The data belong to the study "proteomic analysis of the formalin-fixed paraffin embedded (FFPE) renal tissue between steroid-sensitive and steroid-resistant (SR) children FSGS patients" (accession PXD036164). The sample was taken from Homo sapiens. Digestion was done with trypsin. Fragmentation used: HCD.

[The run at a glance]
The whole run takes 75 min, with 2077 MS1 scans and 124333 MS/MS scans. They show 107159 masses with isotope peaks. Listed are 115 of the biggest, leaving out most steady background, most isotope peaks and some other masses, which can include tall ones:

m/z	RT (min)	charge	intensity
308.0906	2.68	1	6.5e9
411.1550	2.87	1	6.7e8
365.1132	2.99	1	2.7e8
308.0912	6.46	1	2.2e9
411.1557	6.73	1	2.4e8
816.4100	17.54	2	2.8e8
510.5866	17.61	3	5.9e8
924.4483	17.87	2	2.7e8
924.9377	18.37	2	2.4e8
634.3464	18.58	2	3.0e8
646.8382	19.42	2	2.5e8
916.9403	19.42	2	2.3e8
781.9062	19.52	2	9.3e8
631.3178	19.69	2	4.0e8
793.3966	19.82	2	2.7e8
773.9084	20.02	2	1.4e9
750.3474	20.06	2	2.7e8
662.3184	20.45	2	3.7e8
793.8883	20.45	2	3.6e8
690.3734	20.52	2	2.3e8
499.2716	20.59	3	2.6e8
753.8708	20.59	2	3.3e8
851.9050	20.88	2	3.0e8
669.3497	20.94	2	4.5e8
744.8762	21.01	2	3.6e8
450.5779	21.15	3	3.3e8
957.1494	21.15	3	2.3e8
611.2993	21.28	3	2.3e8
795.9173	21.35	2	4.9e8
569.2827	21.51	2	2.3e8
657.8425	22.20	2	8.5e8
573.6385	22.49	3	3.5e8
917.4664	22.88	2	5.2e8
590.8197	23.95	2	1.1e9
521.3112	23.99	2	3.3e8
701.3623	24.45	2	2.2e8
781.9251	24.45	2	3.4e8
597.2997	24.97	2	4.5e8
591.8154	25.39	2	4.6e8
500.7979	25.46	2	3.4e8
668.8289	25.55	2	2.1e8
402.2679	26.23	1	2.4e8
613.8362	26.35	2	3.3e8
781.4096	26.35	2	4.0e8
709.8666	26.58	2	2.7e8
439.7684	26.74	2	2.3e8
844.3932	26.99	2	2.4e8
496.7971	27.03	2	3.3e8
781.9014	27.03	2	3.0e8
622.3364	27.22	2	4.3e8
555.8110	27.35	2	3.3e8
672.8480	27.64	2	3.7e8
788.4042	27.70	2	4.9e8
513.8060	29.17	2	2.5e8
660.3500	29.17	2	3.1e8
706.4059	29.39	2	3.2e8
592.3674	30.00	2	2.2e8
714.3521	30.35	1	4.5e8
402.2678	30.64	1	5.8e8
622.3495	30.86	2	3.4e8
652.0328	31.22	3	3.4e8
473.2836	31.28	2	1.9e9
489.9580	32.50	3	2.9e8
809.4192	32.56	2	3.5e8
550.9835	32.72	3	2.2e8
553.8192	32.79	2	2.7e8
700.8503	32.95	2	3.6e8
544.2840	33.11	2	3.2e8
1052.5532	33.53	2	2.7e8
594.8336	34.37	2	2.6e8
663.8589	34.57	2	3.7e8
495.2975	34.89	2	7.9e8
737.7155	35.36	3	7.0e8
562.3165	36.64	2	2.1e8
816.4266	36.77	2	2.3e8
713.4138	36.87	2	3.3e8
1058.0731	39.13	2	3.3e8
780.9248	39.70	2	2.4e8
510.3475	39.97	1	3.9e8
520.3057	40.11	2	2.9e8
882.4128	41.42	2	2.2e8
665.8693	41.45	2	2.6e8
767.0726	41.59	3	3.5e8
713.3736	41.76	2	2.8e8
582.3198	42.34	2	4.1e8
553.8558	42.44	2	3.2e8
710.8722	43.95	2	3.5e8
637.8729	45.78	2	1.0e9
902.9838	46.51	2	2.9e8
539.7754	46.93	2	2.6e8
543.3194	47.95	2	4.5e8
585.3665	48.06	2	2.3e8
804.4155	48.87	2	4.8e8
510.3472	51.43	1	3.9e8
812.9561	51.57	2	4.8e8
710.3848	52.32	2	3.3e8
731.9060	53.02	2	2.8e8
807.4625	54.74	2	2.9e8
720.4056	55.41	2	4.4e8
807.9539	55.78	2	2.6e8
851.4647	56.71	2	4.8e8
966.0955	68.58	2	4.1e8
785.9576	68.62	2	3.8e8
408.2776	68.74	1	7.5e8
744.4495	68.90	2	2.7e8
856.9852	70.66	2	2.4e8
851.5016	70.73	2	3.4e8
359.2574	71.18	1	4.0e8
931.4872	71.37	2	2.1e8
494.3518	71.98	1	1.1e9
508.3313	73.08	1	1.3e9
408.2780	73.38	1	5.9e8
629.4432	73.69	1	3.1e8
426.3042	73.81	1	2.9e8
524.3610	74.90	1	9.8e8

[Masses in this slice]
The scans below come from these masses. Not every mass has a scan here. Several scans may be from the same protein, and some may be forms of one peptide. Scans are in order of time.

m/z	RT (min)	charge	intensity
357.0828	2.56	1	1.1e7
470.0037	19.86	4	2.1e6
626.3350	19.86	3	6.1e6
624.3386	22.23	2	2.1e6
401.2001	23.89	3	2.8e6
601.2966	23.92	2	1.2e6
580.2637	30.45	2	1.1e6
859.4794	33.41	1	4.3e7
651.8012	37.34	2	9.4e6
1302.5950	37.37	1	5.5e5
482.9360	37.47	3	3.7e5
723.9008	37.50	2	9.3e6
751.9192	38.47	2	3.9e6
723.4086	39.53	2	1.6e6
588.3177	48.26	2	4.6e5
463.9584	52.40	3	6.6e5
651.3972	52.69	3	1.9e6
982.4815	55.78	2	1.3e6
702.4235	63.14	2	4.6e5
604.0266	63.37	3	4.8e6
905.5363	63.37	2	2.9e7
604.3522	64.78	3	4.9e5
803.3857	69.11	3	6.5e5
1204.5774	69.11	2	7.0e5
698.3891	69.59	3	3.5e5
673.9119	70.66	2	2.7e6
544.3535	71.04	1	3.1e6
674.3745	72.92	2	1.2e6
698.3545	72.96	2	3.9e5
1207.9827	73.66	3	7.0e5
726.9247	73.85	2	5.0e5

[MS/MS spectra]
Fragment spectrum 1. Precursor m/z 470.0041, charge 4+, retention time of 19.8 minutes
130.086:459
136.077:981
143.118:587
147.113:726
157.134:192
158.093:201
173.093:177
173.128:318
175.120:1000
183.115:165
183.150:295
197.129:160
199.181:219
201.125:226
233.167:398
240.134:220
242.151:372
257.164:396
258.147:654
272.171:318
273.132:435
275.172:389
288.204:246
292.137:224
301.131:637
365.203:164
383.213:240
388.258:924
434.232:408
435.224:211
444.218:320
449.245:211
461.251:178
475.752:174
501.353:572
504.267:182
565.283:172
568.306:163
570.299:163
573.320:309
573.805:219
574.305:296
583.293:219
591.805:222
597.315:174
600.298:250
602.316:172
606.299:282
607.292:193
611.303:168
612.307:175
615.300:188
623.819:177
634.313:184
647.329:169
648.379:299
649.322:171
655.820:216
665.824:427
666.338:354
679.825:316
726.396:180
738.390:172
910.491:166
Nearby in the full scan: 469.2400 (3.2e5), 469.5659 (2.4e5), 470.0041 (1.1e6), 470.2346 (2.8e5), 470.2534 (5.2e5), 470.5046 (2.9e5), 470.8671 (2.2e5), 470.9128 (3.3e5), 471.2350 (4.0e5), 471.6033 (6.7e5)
ID: HYGNKPIGM(ox)GGTFIIQK - probable
Ions assigned: 136.077 (immonium Y), 388.258 (y3+), 147.113 (y1+), 258.147 (y2-NH3+), 301.131 (b2+), 130.086 (y1-NH3+), 273.132 (a2+), 434.232 (b8++), 257.164 (y2-H2O+), 275.172 (y2+), 679.825 (b13-H2O++), 606.299 (b12-H2O++), 600.298 (b5+), 292.137 (b5-NH3++), 615.300 (b12++)

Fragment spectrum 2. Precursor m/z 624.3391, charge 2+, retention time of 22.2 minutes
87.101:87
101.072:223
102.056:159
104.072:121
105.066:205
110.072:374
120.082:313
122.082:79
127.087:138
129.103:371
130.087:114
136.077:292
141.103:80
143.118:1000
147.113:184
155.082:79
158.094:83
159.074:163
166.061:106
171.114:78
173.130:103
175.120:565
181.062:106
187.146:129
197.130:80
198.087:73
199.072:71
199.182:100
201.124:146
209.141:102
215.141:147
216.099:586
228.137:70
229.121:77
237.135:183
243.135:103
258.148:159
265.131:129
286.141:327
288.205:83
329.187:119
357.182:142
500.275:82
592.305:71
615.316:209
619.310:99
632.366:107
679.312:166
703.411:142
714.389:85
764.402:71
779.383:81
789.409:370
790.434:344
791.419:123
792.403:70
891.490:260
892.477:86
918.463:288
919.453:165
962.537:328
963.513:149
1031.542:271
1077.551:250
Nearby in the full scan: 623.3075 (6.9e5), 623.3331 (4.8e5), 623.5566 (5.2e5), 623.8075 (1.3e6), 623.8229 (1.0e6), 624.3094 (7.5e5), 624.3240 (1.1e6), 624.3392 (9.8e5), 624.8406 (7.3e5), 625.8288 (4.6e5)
ID: (cam)-IDATSASVLASR - probable
Ions assigned: 143.118 (a1+), 175.120 (y1+), 790.434 (y8+), 962.537 (y10+), 286.141 (b2+), 891.490 (y9+), 1077.551 (y11+), 615.316 (parent-H2O++), 258.148 (a2+), 357.182 (b3+), 703.411 (y7+), 329.187 (a3+), 632.366 (y6+), 158.094 (y1-NH3+), 171.114 (b1+)

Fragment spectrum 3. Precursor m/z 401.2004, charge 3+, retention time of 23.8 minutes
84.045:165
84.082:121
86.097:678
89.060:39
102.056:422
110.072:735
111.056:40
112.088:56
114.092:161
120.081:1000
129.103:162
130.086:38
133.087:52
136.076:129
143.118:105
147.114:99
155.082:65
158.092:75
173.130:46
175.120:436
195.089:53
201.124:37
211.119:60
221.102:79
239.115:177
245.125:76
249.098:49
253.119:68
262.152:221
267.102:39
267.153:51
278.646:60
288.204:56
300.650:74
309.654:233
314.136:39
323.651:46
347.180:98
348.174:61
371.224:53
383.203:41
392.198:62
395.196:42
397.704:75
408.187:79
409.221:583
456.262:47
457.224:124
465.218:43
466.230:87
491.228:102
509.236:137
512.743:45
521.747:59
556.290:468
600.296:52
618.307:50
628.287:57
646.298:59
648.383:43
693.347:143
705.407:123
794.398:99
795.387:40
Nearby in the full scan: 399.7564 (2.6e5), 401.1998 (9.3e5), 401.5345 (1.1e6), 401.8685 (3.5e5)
ID: (fo)-LEHTHFFSR - probable
Ions assigned: 120.081 (immonium F), 110.072 (immonium H), 86.097 (immonium L/I), 409.221 (y3+), 556.290 (y4+), 175.120 (y1+), 102.056 (immonium E), 262.152 (y2+), 239.115 (int HT), 84.045 (immonium E-H2O), 114.092 (a1+), 693.347 (y5+), 509.236 (b4+), 457.224 (y7-H2O++), 491.228 (b4-H2O+), 794.398 (y6+), 347.180 (y5++), 466.230 (y7++), 408.187 (b3+), 221.102 (int HT-H2O), 245.125 (y2-NH3+), 397.704 (y6++), 158.092 (y1-NH3+), 253.119 (b2-H2O+), 392.198 (y3-NH3+), 211.119 (int HT-CO), 278.646 (y4++), 646.298 (b5+), 521.747 (y8-H2O++), 628.287 (b5-H2O+), 112.088 (immonium R-NH3), 618.307 (a5+), 323.651 (b5++), 395.196 (parent-H2O+++)

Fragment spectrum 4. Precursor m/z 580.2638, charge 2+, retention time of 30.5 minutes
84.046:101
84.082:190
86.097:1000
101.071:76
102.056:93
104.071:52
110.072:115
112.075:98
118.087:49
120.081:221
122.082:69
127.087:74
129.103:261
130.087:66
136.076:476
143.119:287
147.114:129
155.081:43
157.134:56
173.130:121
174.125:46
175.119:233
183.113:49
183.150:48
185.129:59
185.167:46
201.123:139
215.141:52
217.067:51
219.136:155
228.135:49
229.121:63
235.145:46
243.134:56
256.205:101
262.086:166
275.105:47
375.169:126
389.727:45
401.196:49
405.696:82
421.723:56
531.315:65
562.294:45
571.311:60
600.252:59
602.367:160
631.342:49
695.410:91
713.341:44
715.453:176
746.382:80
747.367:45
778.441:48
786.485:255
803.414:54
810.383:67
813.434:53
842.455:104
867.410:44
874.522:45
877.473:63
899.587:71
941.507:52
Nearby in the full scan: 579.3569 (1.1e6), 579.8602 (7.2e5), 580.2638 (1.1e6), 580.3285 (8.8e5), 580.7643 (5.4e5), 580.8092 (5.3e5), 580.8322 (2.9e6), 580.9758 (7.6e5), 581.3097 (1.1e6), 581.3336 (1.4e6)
ID: (ac)-SYGPLDM(ox)YR - secure
Ions assigned: 86.097 (immonium L/I), 136.076 (immonium Y), 175.119 (y1+), 102.056 (a1+), 405.696 (y6++), 810.383 (y6+), 600.252 (y4+), 803.414 (y7-CH4SO+), 275.105 (b2-H2O+), 867.410 (y7+), 713.341 (y5+)
Another precursor seems to contribute: M(ox)NLAIALTAAR (2+), giving 262.086 (b2+), 375.169 (b3+), 602.367 (y6+), 715.453 (y7+), 786.485 (y8+)

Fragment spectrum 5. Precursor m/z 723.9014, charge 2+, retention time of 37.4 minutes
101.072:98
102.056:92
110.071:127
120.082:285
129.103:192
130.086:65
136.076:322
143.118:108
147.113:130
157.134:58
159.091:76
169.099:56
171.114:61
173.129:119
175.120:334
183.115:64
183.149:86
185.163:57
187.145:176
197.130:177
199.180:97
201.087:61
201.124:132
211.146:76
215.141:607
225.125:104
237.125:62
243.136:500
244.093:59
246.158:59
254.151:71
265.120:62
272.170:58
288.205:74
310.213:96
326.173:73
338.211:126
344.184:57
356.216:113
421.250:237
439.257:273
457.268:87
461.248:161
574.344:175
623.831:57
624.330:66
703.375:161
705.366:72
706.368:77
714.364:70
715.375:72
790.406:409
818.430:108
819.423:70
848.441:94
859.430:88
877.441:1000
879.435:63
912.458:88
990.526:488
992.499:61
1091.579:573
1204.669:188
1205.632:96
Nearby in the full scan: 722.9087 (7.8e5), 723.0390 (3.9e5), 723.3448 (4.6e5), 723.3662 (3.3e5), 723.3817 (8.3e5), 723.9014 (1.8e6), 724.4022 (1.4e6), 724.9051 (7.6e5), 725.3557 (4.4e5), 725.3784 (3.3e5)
ID: Q(deam)LLTLSSELSQAR - secure
Ions assigned: 877.441 (y8+), 215.141 (a2+), 1091.579 (y10+), 243.136 (b2+), 990.526 (y9+), 790.406 (y7+), 175.120 (y1+), 439.257 (b4-H2O+), 1204.669 (y11+), 703.375 (y6+), 461.248 (y4+), 201.124 (int LS), 338.211 (b3-H2O+), 173.129 (int LS-CO), 356.216 (b3+), 225.125 (b2-H2O+), 101.072 (immonium Q), 102.056 (a1+), 859.430 (y8-H2O+), 457.268 (b4+), 715.375 (parent-NH3++), 183.115 (int LS-H2O), 246.158 (y2+)

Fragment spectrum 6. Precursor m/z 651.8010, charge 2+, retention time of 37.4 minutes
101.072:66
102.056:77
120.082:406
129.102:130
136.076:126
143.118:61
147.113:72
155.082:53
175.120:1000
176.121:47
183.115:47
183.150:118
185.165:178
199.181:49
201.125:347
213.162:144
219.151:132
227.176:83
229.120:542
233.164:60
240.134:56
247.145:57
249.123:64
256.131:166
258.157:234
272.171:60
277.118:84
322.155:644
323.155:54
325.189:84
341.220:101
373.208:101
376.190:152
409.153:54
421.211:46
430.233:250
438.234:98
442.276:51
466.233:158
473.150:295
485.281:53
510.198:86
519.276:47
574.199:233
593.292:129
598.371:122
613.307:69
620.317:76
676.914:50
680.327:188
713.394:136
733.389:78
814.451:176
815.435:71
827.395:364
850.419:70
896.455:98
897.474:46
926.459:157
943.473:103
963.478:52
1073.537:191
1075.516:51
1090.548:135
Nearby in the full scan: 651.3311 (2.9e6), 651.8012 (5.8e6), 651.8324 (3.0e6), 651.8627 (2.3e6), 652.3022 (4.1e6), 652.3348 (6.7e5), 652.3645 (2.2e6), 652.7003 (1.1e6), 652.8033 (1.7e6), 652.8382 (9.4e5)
ID: TGPLNFVTC(triox)M(ox)R - probable
Ions assigned: 175.120 (y1+), 322.155 (y2+), 120.082 (immonium F), 473.150 (y3+), 258.157 (y2-CH4SO+), 574.199 (y4+), 256.131 (b3+), 466.233 (b5-NH3+), 510.198 (y4-CH4SO+), 325.189 (int PLN), 613.307 (b6-NH3+), 409.153 (y3-CH4SO+)

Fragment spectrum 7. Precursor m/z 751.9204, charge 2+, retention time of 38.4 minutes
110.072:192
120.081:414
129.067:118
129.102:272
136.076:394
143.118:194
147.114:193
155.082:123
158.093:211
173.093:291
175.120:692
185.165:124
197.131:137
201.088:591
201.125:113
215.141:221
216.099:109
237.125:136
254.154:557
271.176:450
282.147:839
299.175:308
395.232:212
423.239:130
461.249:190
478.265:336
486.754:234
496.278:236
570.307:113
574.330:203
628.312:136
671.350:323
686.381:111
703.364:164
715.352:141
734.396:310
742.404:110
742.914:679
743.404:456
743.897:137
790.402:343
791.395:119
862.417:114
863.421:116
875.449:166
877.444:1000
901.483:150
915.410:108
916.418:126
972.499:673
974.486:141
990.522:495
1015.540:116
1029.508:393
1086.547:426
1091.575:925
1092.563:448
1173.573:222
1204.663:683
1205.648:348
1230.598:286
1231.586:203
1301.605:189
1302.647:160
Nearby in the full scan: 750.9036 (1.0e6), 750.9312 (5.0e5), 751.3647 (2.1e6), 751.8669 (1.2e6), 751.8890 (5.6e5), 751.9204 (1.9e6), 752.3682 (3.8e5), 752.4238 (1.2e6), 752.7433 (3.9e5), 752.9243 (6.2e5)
ID: no confident match

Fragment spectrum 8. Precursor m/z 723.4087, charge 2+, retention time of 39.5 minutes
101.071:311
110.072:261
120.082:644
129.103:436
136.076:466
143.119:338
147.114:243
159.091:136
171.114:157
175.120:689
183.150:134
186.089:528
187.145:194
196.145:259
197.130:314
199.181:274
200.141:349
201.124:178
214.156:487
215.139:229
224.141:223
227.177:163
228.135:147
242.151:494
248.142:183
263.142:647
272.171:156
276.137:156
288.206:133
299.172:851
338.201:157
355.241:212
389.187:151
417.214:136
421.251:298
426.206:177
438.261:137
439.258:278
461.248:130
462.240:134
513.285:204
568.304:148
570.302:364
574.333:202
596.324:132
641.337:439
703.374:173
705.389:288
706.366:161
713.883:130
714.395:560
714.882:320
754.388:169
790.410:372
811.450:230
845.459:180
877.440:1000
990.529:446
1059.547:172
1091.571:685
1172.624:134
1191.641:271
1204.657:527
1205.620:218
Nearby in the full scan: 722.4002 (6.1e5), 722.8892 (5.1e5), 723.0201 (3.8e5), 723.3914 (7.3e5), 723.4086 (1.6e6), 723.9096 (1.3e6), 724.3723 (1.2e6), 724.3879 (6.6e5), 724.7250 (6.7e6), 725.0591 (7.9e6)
Against scan 5, the neutral mass is about 0.99 Da lighter. Shared peaks include that scan's y1+, y4+, y6+, y7+, y8+, y9+, y10+ and y11+. Shifted by that mass: that scan's b2+ to 242.151.
ID: QLLTLSSELSQAR - secure
Ions assigned: 877.440 (y8+), 175.120 (y1+), 1091.571 (y10+), 714.395 (parent-H2O++), 1204.657 (y11+), 242.151 (b2+), 214.156 (a2+), 990.529 (y9+), 790.410 (y7+), 714.882 (parent-NH3++), 101.071 (a1+), 439.258 (b4-NH3+), 224.141 (b2-H2O+), 574.333 (y5+), 703.374 (y6+), 461.248 (y4+)

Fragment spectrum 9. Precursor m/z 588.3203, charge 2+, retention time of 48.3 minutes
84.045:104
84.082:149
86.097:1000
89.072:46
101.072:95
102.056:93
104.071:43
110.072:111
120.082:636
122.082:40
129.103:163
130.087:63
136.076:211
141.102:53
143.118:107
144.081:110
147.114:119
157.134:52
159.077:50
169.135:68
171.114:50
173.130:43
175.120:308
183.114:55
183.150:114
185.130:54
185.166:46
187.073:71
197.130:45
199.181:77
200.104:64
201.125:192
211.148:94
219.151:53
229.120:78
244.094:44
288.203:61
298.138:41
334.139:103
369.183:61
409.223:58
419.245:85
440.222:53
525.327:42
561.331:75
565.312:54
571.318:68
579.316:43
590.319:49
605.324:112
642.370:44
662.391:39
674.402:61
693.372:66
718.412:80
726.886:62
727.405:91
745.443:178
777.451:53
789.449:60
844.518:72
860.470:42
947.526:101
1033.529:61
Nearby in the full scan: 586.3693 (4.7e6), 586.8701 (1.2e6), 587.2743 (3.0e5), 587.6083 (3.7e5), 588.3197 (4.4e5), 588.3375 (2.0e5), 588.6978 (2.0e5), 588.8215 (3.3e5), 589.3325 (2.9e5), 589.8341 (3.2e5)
ID: EVSAAIWPFR - secure
Ions assigned: 86.097 (immonium L/I), 120.082 (immonium F), 175.120 (y1+), 201.125 (a2+), 605.324 (y4+), 84.045 (immonium E-H2O), 947.526 (y8+), 102.056 (a1+), 419.245 (y3+), 718.412 (y5+), 229.120 (b2+), 571.318 (b6+), 369.183 (b4-H2O+), 789.449 (y6+), 185.130 (int AI), 440.222 (b5-H2O+), 157.134 (int AI-CO), 159.077 (int SA), 579.316 (parent-H2O++), 860.470 (y7+), 298.138 (b3-H2O+)

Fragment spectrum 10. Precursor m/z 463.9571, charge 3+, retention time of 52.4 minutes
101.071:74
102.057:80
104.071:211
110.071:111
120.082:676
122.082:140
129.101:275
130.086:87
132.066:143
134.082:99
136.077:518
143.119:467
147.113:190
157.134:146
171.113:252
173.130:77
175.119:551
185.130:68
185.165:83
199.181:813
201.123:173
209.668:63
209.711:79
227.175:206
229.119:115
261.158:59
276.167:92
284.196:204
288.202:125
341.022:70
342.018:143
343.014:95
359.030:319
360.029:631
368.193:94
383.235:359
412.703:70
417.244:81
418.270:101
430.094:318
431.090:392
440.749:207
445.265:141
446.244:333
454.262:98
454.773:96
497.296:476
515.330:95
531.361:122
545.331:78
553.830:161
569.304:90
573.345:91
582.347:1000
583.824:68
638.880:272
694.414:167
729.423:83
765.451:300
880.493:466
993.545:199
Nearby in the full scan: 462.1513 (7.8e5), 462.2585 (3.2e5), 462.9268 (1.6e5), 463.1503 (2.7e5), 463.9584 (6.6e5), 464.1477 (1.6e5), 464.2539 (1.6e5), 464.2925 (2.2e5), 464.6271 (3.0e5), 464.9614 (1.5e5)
ID: ILGLLDAYLK(me)TR - probable
Ions assigned: 582.347 (y10++), 199.181 (a2+), 175.119 (y1+), 136.077 (immonium Y), 497.296 (y8++), 143.119 (int LG-CO), 880.493 (y7+), 383.235 (y6++), 765.451 (y6+), 638.880 (y11++), 171.113 (int LG), 440.749 (y7++), 227.175 (b2+), 284.196 (b3+), 201.123 (int LD-CO), 694.414 (y5+), 553.830 (y9++), 531.361 (y4+), 229.119 (int LD), 418.270 (y3+), 276.167 (y2+), 573.345 (y10-H2O++)

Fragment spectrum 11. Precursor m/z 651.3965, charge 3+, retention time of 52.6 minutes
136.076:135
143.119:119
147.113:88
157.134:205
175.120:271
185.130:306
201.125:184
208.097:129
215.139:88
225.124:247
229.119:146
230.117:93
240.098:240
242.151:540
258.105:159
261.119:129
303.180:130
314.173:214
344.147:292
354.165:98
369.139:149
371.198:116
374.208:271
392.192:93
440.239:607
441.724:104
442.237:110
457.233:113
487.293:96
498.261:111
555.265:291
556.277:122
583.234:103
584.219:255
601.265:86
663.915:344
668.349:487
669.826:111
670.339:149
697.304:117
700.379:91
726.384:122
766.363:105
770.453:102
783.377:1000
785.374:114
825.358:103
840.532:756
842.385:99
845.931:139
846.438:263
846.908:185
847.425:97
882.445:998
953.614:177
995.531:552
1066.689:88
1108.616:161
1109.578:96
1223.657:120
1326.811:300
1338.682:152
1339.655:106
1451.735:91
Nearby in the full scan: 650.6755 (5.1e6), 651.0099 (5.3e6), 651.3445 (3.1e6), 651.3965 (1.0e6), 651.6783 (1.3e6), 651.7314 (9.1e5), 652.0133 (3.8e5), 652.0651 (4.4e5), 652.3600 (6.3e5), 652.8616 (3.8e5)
ID: IAEVGGVPYLLPLVNQK(me)K - outside chance
Ions assigned: 840.532 (y7+), 663.915 (y11++), 185.130 (b2+), 1326.811 (y11+), 314.173 (b3+), 157.134 (a2+), 953.614 (y8+), 136.076 (immonium Y), 770.453 (y14++), 147.113 (y1+), 1066.689 (y9+)

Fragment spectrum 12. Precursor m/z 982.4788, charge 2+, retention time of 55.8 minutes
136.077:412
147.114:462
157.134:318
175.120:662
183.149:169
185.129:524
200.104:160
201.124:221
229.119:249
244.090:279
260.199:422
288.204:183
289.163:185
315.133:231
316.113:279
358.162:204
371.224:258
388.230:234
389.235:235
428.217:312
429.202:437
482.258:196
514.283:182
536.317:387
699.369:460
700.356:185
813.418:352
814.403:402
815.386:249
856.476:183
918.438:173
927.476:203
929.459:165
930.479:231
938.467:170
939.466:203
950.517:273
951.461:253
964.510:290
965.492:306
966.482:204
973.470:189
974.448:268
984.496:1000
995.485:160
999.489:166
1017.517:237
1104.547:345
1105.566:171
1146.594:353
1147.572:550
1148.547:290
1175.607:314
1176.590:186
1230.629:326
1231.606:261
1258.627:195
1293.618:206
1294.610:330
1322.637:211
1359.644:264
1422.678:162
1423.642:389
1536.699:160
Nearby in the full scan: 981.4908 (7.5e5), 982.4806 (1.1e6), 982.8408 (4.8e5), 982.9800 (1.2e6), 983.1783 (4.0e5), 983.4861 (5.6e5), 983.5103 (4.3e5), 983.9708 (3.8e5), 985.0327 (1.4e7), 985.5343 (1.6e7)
ID: IAQDLEM(ox)YGIN(deam)YFEIK - probable
Ions assigned: 984.496 (y8+), 1147.572 (y9+), 185.129 (b2+), 147.114 (y1+), 699.369 (y5+), 260.199 (y2+), 136.077 (immonium Y), 814.403 (y6+), 1423.642 (y11+), 536.317 (y4+), 1294.610 (y10+), 157.134 (a2+), 428.217 (b4+), 1359.644 (y11-CH4SO+), 371.224 (y3-H2O+), 389.235 (y3+), 315.133 (int AQD), 358.162 (int DLE), 966.482 (y8-H2O+), 927.476 (y7+), 973.470 (parent-H2O++), 1536.699 (y12+)

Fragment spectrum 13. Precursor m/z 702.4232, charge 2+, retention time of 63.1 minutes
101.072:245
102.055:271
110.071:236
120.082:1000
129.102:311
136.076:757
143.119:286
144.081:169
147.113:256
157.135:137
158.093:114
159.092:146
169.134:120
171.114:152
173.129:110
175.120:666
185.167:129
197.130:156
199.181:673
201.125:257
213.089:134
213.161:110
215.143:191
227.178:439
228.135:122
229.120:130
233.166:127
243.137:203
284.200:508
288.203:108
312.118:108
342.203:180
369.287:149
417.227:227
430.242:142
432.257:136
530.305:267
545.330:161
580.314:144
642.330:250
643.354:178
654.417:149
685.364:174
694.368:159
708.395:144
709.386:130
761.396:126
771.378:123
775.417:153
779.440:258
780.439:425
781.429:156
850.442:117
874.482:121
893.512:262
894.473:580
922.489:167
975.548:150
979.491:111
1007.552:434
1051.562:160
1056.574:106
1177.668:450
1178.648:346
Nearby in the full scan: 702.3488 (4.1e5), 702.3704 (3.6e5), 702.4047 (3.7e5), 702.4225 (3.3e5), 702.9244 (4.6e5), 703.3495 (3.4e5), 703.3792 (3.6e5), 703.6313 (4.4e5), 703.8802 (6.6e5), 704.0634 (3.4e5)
Relative to scan 10, this peptide measures about 13.98 Da heavier. The peaks in common include that scan's b2+, b3+ and y1+. Shifted by that mass: that scan's y3+ to 432.257, y4+ to 545.330, y5+ to 708.395, y6+ to 779.440, y7+ to 894.473.
ID: ILGLLDAYLK(fo)TR - probable
Ions assigned: 136.076 (immonium Y), 199.181 (a2+), 175.120 (y1+), 894.473 (y7+), 284.200 (b3+), 1177.668 (y10+), 227.178 (b2+), 1007.552 (y8+), 779.440 (y6+), 342.203 (int LLD), 545.330 (y4+), 708.395 (y5+), 432.257 (y3+), 158.093 (y1-NH3+)

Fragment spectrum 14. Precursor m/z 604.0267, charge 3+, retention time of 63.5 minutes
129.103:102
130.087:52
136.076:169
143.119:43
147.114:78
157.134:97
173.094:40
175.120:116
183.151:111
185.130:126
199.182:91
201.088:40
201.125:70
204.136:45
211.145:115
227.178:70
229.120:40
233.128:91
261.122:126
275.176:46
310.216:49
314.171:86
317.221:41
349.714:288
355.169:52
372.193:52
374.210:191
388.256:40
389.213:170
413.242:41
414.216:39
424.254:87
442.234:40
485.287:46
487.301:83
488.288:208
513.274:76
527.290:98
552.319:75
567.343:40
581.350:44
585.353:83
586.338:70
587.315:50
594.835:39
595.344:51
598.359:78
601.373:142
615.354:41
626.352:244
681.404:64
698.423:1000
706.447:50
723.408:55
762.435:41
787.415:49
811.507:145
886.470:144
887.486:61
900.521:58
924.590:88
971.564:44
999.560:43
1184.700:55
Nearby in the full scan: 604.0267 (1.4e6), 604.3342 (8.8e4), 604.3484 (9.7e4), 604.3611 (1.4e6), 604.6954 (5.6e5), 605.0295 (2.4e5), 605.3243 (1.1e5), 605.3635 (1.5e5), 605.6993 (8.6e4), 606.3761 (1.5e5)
ID: IAEVGGVPYLLPLVNQK - secure
Ions assigned: 698.423 (y6+), 349.714 (y6++), 626.352 (b7+), 488.288 (y4+), 374.210 (int PYL), 389.213 (y3+), 136.076 (immonium Y), 811.507 (y7+), 886.470 (b9+), 601.373 (y5+), 185.130 (b2+), 211.145 (int LP), 183.151 (int LP-CO), 129.103 (y1-H2O+), 527.290 (b6+), 157.134 (a2+), 199.182 (int LL-CO), 924.590 (y8+), 424.254 (int PLVN), 314.171 (b3+), 598.359 (a7+), 147.114 (y1+), 552.319 (int PLVNQ), 227.178 (int LL), 201.125 (int EV-CO), 681.404 (y6-NH3+), 723.408 (b8+), 1184.700 (y10+), 372.193 (y3-NH3+), 130.087 (y1-NH3+), 310.216 (int PLV), 275.176 (y2+), 971.564 (a10+), 999.560 (b10+), 413.242 (b4+), 201.088 (int AE), 229.120 (int EV), 173.094 (int AE-CO)

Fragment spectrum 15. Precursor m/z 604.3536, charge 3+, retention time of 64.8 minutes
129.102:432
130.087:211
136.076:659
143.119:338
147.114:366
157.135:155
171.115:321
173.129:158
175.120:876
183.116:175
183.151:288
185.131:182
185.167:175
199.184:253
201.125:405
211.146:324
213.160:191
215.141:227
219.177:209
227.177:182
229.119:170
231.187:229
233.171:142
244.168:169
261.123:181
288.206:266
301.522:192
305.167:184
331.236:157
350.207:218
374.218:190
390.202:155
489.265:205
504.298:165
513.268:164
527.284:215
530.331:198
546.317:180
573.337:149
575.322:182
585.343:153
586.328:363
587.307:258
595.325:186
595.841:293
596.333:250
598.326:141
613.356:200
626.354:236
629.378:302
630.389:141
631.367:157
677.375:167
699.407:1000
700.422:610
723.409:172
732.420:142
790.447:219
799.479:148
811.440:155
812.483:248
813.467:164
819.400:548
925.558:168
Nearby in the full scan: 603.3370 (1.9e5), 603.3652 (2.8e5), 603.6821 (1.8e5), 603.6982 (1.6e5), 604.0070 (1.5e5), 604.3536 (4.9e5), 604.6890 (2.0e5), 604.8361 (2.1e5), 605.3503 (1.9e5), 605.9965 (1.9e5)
Against scan 14, the neutral mass is about 0.98 Da heavier. Recurring here: scan 14's b2+, b6+, b7+, b8+ and y1+. Moved by the same mass, divided by the ion's charge: scan 14's y3+ to 390.202, y4+ to 489.265, y6+ to 699.407, y6++ to 350.207, y7+ to 812.483.
ID: IAEVGGVPYLLPLVNQ(deam)K - favoured or IAEVGGVPYLLPLVN(deam)QK - outside chance
Ions assigned (best match): 699.407 (y6+), 136.076 (immonium Y), 129.102 (y1-H2O+), 147.114 (y1+), 812.483 (y7+), 626.354 (b7+), 350.207 (y6++), 527.284 (b6+), 130.087 (y1-NH3+), 489.265 (y4+), 185.131 (b2+), 723.409 (b8+), 925.558 (y8+), 390.202 (y3+), 157.135 (a2+)

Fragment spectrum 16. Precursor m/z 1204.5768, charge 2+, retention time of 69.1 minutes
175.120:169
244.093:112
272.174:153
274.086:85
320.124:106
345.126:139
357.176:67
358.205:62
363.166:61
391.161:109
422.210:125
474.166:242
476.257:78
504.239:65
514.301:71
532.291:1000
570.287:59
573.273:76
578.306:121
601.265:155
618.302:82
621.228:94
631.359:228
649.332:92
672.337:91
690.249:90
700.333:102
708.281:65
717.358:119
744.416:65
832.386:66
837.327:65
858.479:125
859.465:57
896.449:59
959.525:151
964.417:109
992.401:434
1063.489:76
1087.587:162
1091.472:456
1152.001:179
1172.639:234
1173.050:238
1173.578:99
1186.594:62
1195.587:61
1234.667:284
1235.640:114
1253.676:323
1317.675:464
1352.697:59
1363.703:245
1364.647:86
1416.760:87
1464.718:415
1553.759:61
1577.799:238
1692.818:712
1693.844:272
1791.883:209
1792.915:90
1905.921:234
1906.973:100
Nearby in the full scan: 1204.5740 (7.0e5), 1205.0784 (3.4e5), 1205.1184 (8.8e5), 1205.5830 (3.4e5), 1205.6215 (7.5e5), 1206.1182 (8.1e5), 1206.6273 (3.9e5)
ID: (ac)-AC(cam)AEFSFHVPSLEELAGVM(ox)QK - probable
Ions assigned: 1317.675 (y12+), 1091.472 (b9+), 992.401 (b8+), 1253.676 (y12-CH4SO+), 474.166 (b4+), 345.126 (b3+), 422.210 (y3+), 578.306 (y5+), 621.228 (b5+), 649.332 (y6+), 690.249 (b6-H2O+), 1416.760 (y13+), 274.086 (b2+), 514.301 (y5-CH4SO+), 708.281 (b6+), 837.327 (b7-H2O+), 504.239 (y4-NH3+), 1195.587 (parent-H2O++)
Another precursor seems to contribute: FDGALNVDLTEFQTNLVPYPR (2+), giving 175.120 (y1+), 272.174 (y2+), 320.124 (b3+), 391.161 (b4+), 532.291 (y4+), 631.359 (y5+), 717.358 (b7+), 832.386 (b8+), 1234.667 (y10+), 1363.703 (y11+)

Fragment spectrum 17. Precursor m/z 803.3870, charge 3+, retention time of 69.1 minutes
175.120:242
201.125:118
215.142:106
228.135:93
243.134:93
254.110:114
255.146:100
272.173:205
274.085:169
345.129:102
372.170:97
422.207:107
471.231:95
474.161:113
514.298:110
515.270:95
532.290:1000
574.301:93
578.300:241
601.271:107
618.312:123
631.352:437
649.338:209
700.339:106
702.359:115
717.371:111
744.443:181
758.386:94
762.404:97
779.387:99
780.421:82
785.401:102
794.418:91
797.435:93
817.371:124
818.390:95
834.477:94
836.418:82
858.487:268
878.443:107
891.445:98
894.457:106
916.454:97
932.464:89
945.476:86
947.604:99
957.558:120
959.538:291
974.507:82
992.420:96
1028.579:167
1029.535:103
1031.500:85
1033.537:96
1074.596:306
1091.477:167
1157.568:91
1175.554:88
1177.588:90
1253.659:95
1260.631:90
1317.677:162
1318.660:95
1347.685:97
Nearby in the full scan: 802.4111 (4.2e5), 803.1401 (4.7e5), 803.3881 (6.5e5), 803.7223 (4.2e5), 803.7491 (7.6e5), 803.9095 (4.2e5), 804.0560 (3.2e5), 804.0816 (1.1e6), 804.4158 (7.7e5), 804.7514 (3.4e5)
Same neutral mass as scan 16, at another charge and at about the same time. Recurring here: that scan's b2+, b3+, b4+, b9+, y3+, y5+, y6+ and y12+.
ID: (ac)-AC(cam)AEFSFHVPSLEELAGVM(ox)QK - secure
Ions assigned: 578.300 (y5+), 649.338 (y6+), 274.085 (b2+), 1091.477 (b9+), 1317.677 (y12+), 474.161 (b4+), 514.298 (y5-CH4SO+), 422.207 (y3+), 894.457 (y16++), 345.129 (b3+), 891.445 (y8+), 762.404 (y7+)
Another precursor seems to contribute: FDGALNVDLTEFQTNLVPYPR (3+), giving 175.120 (y1+), 272.173 (y2+), 532.290 (y4+), 744.443 (y6+), 858.487 (y7+), 945.476 (b9+), 959.538 (y8+)

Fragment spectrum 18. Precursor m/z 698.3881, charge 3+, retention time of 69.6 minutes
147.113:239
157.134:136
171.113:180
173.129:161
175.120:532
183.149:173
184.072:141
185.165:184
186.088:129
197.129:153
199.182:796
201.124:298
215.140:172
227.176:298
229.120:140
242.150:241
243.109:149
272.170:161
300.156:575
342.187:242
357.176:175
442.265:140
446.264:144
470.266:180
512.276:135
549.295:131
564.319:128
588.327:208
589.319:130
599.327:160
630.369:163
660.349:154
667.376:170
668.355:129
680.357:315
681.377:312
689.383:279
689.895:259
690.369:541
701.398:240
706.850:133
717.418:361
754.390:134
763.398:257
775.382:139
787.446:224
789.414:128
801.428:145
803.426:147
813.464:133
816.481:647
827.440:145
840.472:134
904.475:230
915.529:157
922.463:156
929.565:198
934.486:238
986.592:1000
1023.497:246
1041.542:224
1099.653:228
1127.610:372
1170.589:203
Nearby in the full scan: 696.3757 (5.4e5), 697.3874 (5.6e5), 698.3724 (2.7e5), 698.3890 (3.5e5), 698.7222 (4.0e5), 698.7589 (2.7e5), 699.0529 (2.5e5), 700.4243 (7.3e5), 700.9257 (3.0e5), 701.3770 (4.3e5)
ID: LINQVLELQ(deam)HTLEDLSAR - probable
Ions assigned: 199.182 (a2+), 175.120 (y1+), 227.176 (b2+), 763.398 (y13++), 904.475 (y8+), 1041.542 (y9+), 1170.589 (y10+), 803.426 (y7+), 446.264 (y4+), 754.390 (y13-H2O++), 706.850 (y12++)

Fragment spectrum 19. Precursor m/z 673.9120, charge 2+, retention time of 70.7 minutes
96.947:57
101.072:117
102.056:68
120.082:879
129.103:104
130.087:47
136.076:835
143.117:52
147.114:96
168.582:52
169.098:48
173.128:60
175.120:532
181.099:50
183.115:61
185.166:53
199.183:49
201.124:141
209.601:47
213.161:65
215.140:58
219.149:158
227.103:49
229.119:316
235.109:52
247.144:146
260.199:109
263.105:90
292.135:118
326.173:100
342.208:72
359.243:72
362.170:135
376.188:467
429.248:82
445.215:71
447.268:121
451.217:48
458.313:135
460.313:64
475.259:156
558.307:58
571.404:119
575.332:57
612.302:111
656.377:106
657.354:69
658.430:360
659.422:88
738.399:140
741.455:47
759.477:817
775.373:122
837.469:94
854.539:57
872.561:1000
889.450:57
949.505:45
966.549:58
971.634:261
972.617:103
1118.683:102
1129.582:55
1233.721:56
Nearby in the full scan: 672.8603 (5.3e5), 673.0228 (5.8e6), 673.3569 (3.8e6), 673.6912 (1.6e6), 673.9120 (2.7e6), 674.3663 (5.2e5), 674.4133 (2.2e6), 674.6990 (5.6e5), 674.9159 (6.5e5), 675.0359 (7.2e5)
ID: LDFVLTSLVALR - secure
Ions assigned: 872.561 (y8+), 120.082 (immonium F), 759.477 (y7+), 175.120 (y1+), 376.188 (b3+), 658.430 (y6+), 229.119 (b2+), 971.634 (y9+), 219.149 (int FV-CO), 475.259 (b4+), 247.144 (int FV), 201.124 (a2+), 362.170 (int DFV), 458.313 (y4+), 571.404 (y5+), 1118.683 (y10+), 263.105 (int DF), 359.243 (y3+), 213.161 (int VL), 215.140 (int LT), 854.539 (y8-H2O+), 1233.721 (y11+), 185.166 (int VL-CO), 235.109 (int DF-CO), 741.455 (y7-H2O+)

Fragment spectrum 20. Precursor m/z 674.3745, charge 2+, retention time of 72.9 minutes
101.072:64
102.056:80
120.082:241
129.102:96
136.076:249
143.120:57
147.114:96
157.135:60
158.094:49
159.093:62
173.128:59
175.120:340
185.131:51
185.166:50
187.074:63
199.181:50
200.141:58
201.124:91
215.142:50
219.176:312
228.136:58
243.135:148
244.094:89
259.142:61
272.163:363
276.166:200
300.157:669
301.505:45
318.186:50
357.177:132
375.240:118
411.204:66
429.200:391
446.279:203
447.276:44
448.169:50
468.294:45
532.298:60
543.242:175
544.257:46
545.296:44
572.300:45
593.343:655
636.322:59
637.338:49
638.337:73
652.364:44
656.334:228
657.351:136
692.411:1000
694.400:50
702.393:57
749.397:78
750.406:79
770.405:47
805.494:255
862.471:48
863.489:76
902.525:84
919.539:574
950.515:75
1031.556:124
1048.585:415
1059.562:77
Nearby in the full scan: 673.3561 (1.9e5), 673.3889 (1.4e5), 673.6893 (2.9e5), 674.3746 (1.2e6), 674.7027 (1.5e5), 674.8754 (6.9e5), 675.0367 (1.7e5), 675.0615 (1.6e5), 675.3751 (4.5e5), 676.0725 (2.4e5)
ID: (fo)-SALENIVFAVTR - probable
Ions assigned: 692.411 (y6+), 300.157 (b3+), 593.343 (y5+), 919.539 (y8+), 1048.585 (y9+), 429.200 (b4+), 272.163 (a3+), 175.120 (y1+), 805.494 (y7+), 120.082 (immonium F), 656.334 (b6+), 446.279 (y4+), 276.166 (y2+), 543.242 (b5+), 243.135 (int LE), 357.177 (int LEN), 1031.556 (y9-NH3+), 375.240 (y3+), 201.124 (int VT), 244.094 (int EN), 902.525 (y8-NH3+), 102.056 (immonium E), 187.074 (b2+), 259.142 (y2-NH3+), 157.135 (int AL-CO), 173.128 (int VT-CO), 228.136 (int NI), 200.141 (int NI-CO), 185.131 (int AL), 215.142 (int LE-CO), 158.094 (y1-NH3+)

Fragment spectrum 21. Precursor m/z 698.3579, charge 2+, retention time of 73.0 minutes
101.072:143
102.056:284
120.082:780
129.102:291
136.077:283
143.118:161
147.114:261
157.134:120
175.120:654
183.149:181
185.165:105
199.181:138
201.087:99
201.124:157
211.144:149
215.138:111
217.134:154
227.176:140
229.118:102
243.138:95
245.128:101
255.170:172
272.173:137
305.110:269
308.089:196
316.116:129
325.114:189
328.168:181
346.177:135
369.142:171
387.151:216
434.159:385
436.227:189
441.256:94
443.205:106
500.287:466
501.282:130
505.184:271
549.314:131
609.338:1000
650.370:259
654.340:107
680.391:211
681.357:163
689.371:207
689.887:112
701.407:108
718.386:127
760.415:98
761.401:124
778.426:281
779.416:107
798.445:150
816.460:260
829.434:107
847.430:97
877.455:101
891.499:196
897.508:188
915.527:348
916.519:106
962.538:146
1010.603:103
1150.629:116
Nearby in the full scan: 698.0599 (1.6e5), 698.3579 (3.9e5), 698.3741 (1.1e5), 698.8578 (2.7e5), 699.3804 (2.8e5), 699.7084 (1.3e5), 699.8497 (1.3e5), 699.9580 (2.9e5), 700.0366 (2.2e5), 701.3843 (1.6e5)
ID: (fo)-FEEALQTIFNR - probable
Ions assigned: 120.082 (immonium F), 175.120 (y1+), 434.159 (b3+), 102.056 (immonium E), 778.426 (y6+), 505.184 (b4+), 305.110 (b2+), 650.370 (y5+), 891.499 (y7+), 436.227 (y3+), 962.538 (y8+), 101.072 (immonium Q), 549.314 (y4+), 761.401 (y6-NH3+), 760.415 (y6-H2O+)

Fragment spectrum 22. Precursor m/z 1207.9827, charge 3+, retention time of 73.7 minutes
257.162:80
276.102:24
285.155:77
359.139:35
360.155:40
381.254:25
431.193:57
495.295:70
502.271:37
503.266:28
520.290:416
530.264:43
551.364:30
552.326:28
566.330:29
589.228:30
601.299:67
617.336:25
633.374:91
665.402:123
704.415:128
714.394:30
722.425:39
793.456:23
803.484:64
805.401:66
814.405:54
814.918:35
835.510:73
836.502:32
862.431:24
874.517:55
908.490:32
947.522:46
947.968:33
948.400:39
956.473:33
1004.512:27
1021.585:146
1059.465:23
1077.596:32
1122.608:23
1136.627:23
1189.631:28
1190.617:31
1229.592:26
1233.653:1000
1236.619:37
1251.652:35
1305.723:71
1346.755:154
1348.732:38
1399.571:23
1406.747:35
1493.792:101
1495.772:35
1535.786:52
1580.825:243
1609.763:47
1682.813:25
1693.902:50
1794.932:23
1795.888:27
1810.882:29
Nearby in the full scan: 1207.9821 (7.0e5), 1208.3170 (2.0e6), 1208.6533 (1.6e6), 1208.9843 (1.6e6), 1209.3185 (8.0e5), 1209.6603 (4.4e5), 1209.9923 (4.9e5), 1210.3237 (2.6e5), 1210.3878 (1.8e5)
ID: PEM(ox)PVGAAREEPLPTTTPAAIKEAAGAPAPAPLAGQK - outside chance or KTATALLESPLSATVEDALQ(deam)SFLKAEELQPGFSK at M+1 - outside chance
Ions assigned (best match): 257.162 (y2-H2O+), 1348.732 (y15+), 1077.596 (y12+)

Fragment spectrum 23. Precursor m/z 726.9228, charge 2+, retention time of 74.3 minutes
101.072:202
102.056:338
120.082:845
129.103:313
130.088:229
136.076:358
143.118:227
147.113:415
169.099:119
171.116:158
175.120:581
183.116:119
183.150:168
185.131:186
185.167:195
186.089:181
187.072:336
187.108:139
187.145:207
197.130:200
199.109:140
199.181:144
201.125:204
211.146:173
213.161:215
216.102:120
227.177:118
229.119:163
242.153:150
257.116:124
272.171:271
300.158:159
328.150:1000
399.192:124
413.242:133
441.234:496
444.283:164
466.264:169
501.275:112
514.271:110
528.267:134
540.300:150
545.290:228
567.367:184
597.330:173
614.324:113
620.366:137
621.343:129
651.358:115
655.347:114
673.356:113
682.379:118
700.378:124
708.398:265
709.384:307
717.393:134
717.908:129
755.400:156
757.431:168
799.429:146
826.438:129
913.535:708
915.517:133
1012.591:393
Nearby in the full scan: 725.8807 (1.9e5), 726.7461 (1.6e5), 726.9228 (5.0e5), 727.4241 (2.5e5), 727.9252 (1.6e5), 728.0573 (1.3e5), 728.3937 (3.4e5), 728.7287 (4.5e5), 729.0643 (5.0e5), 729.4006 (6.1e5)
ID: (fo)-IGELVGVLVNHFK - probable
Ions assigned: 328.150 (b3+), 120.082 (immonium F), 913.535 (y8+), 441.234 (b4+), 147.113 (y1+), 1012.591 (y9+), 102.056 (immonium E), 129.103 (y1-H2O+), 130.088 (y1-NH3+), 545.290 (y4+), 597.330 (b6+), 757.431 (y6+), 300.158 (a3+), 171.116 (a2+), 540.300 (b5+), 199.109 (b2+), 528.267 (y4-NH3+), 413.242 (a4+), 717.908 (parent-H2O++)

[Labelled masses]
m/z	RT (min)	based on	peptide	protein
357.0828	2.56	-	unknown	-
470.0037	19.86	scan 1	HYGNKPIGM(ox)GGTFIIQK	C11orf54
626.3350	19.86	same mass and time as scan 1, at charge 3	HYGNKPIGM(ox)GGTFIIQK	C11orf54
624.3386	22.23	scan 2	(cam)-IDATSASVLASR	PDIA4
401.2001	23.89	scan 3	(fo)-LEHTHFFSR	C11orf54
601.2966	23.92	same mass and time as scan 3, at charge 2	(fo)-LEHTHFFSR	C11orf54
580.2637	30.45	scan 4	(ac)-SYGPLDM(ox)YR	STX12
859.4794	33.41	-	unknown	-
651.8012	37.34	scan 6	TGPLNFVTC(triox)M(ox)R	C11orf54
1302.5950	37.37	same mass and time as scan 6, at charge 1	TGPLNFVTC(triox)M(ox)R	C11orf54
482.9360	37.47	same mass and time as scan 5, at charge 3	Q(deam)LLTLSSELSQAR	EZR
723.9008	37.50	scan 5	Q(deam)LLTLSSELSQAR	EZR
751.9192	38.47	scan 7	unknown	-
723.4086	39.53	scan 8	QLLTLSSELSQAR	EZR
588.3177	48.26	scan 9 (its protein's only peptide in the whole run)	EVSAAIWPFR	CWH43 (rests on one peptide)
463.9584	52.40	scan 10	ILGLLDAYLK(me)TR	EEF1G
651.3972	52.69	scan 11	IAEVGGVPYLLPLVNQK(me)K (only a guess)	C11orf54, if the peptide is right
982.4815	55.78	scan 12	IAQDLEM(ox)YGIN(deam)YFEIK	EZR
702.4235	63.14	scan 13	ILGLLDAYLK(fo)TR	EEF1G
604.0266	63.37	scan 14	IAEVGGVPYLLPLVNQK	C11orf54
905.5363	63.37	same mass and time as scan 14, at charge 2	IAEVGGVPYLLPLVNQK	C11orf54
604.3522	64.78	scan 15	IAEVGGVPYLLPLVNQ(deam)K (site uncertain)	C11orf54
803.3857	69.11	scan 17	(ac)-AC(cam)AEFSFHVPSLEELAGVM(ox)QK	C11orf54
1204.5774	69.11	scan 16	(ac)-AC(cam)AEFSFHVPSLEELAGVM(ox)QK	C11orf54
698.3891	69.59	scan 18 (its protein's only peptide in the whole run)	LINQVLELQ(deam)HTLEDLSAR	SCOC (rests on one peptide)
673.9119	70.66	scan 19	LDFVLTSLVALR	RMDN3
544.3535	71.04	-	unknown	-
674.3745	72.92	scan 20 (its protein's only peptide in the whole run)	(fo)-SALENIVFAVTR	PDSS2 (rests on one peptide)
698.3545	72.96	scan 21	(fo)-FEEALQTIFNR	MYO1D
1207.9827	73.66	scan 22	PEM(ox)PVGAAREEPLPTTTPAAIKEAAGAPAPAPLAGQK (only a guess)	-
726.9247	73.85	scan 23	(fo)-IGELVGVLVNHFK	MYO1D

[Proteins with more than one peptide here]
- Scans 1, 3, 6, 14, 15, 16 and 17: 5 peptides of Ester hydrolase C11orf54 (C11orf54, Q9H0W9). These scans cover residues 2-22, 59-75, 179-189, 195-211 and 264-272 of its 315 residues. Scan 11 may belong here too.
- Scans 5, 8 and 12: 2 peptides of Ezrin (EZR, P15311). These scans cover residues 194-209 and 530-542 of its 586 residues.
- Scans 21 and 23: 2 peptides of Unconventional myosin-Id (MYO1D, O94832). These scans cover residues 772-782 and 942-954 of its 1006 residues.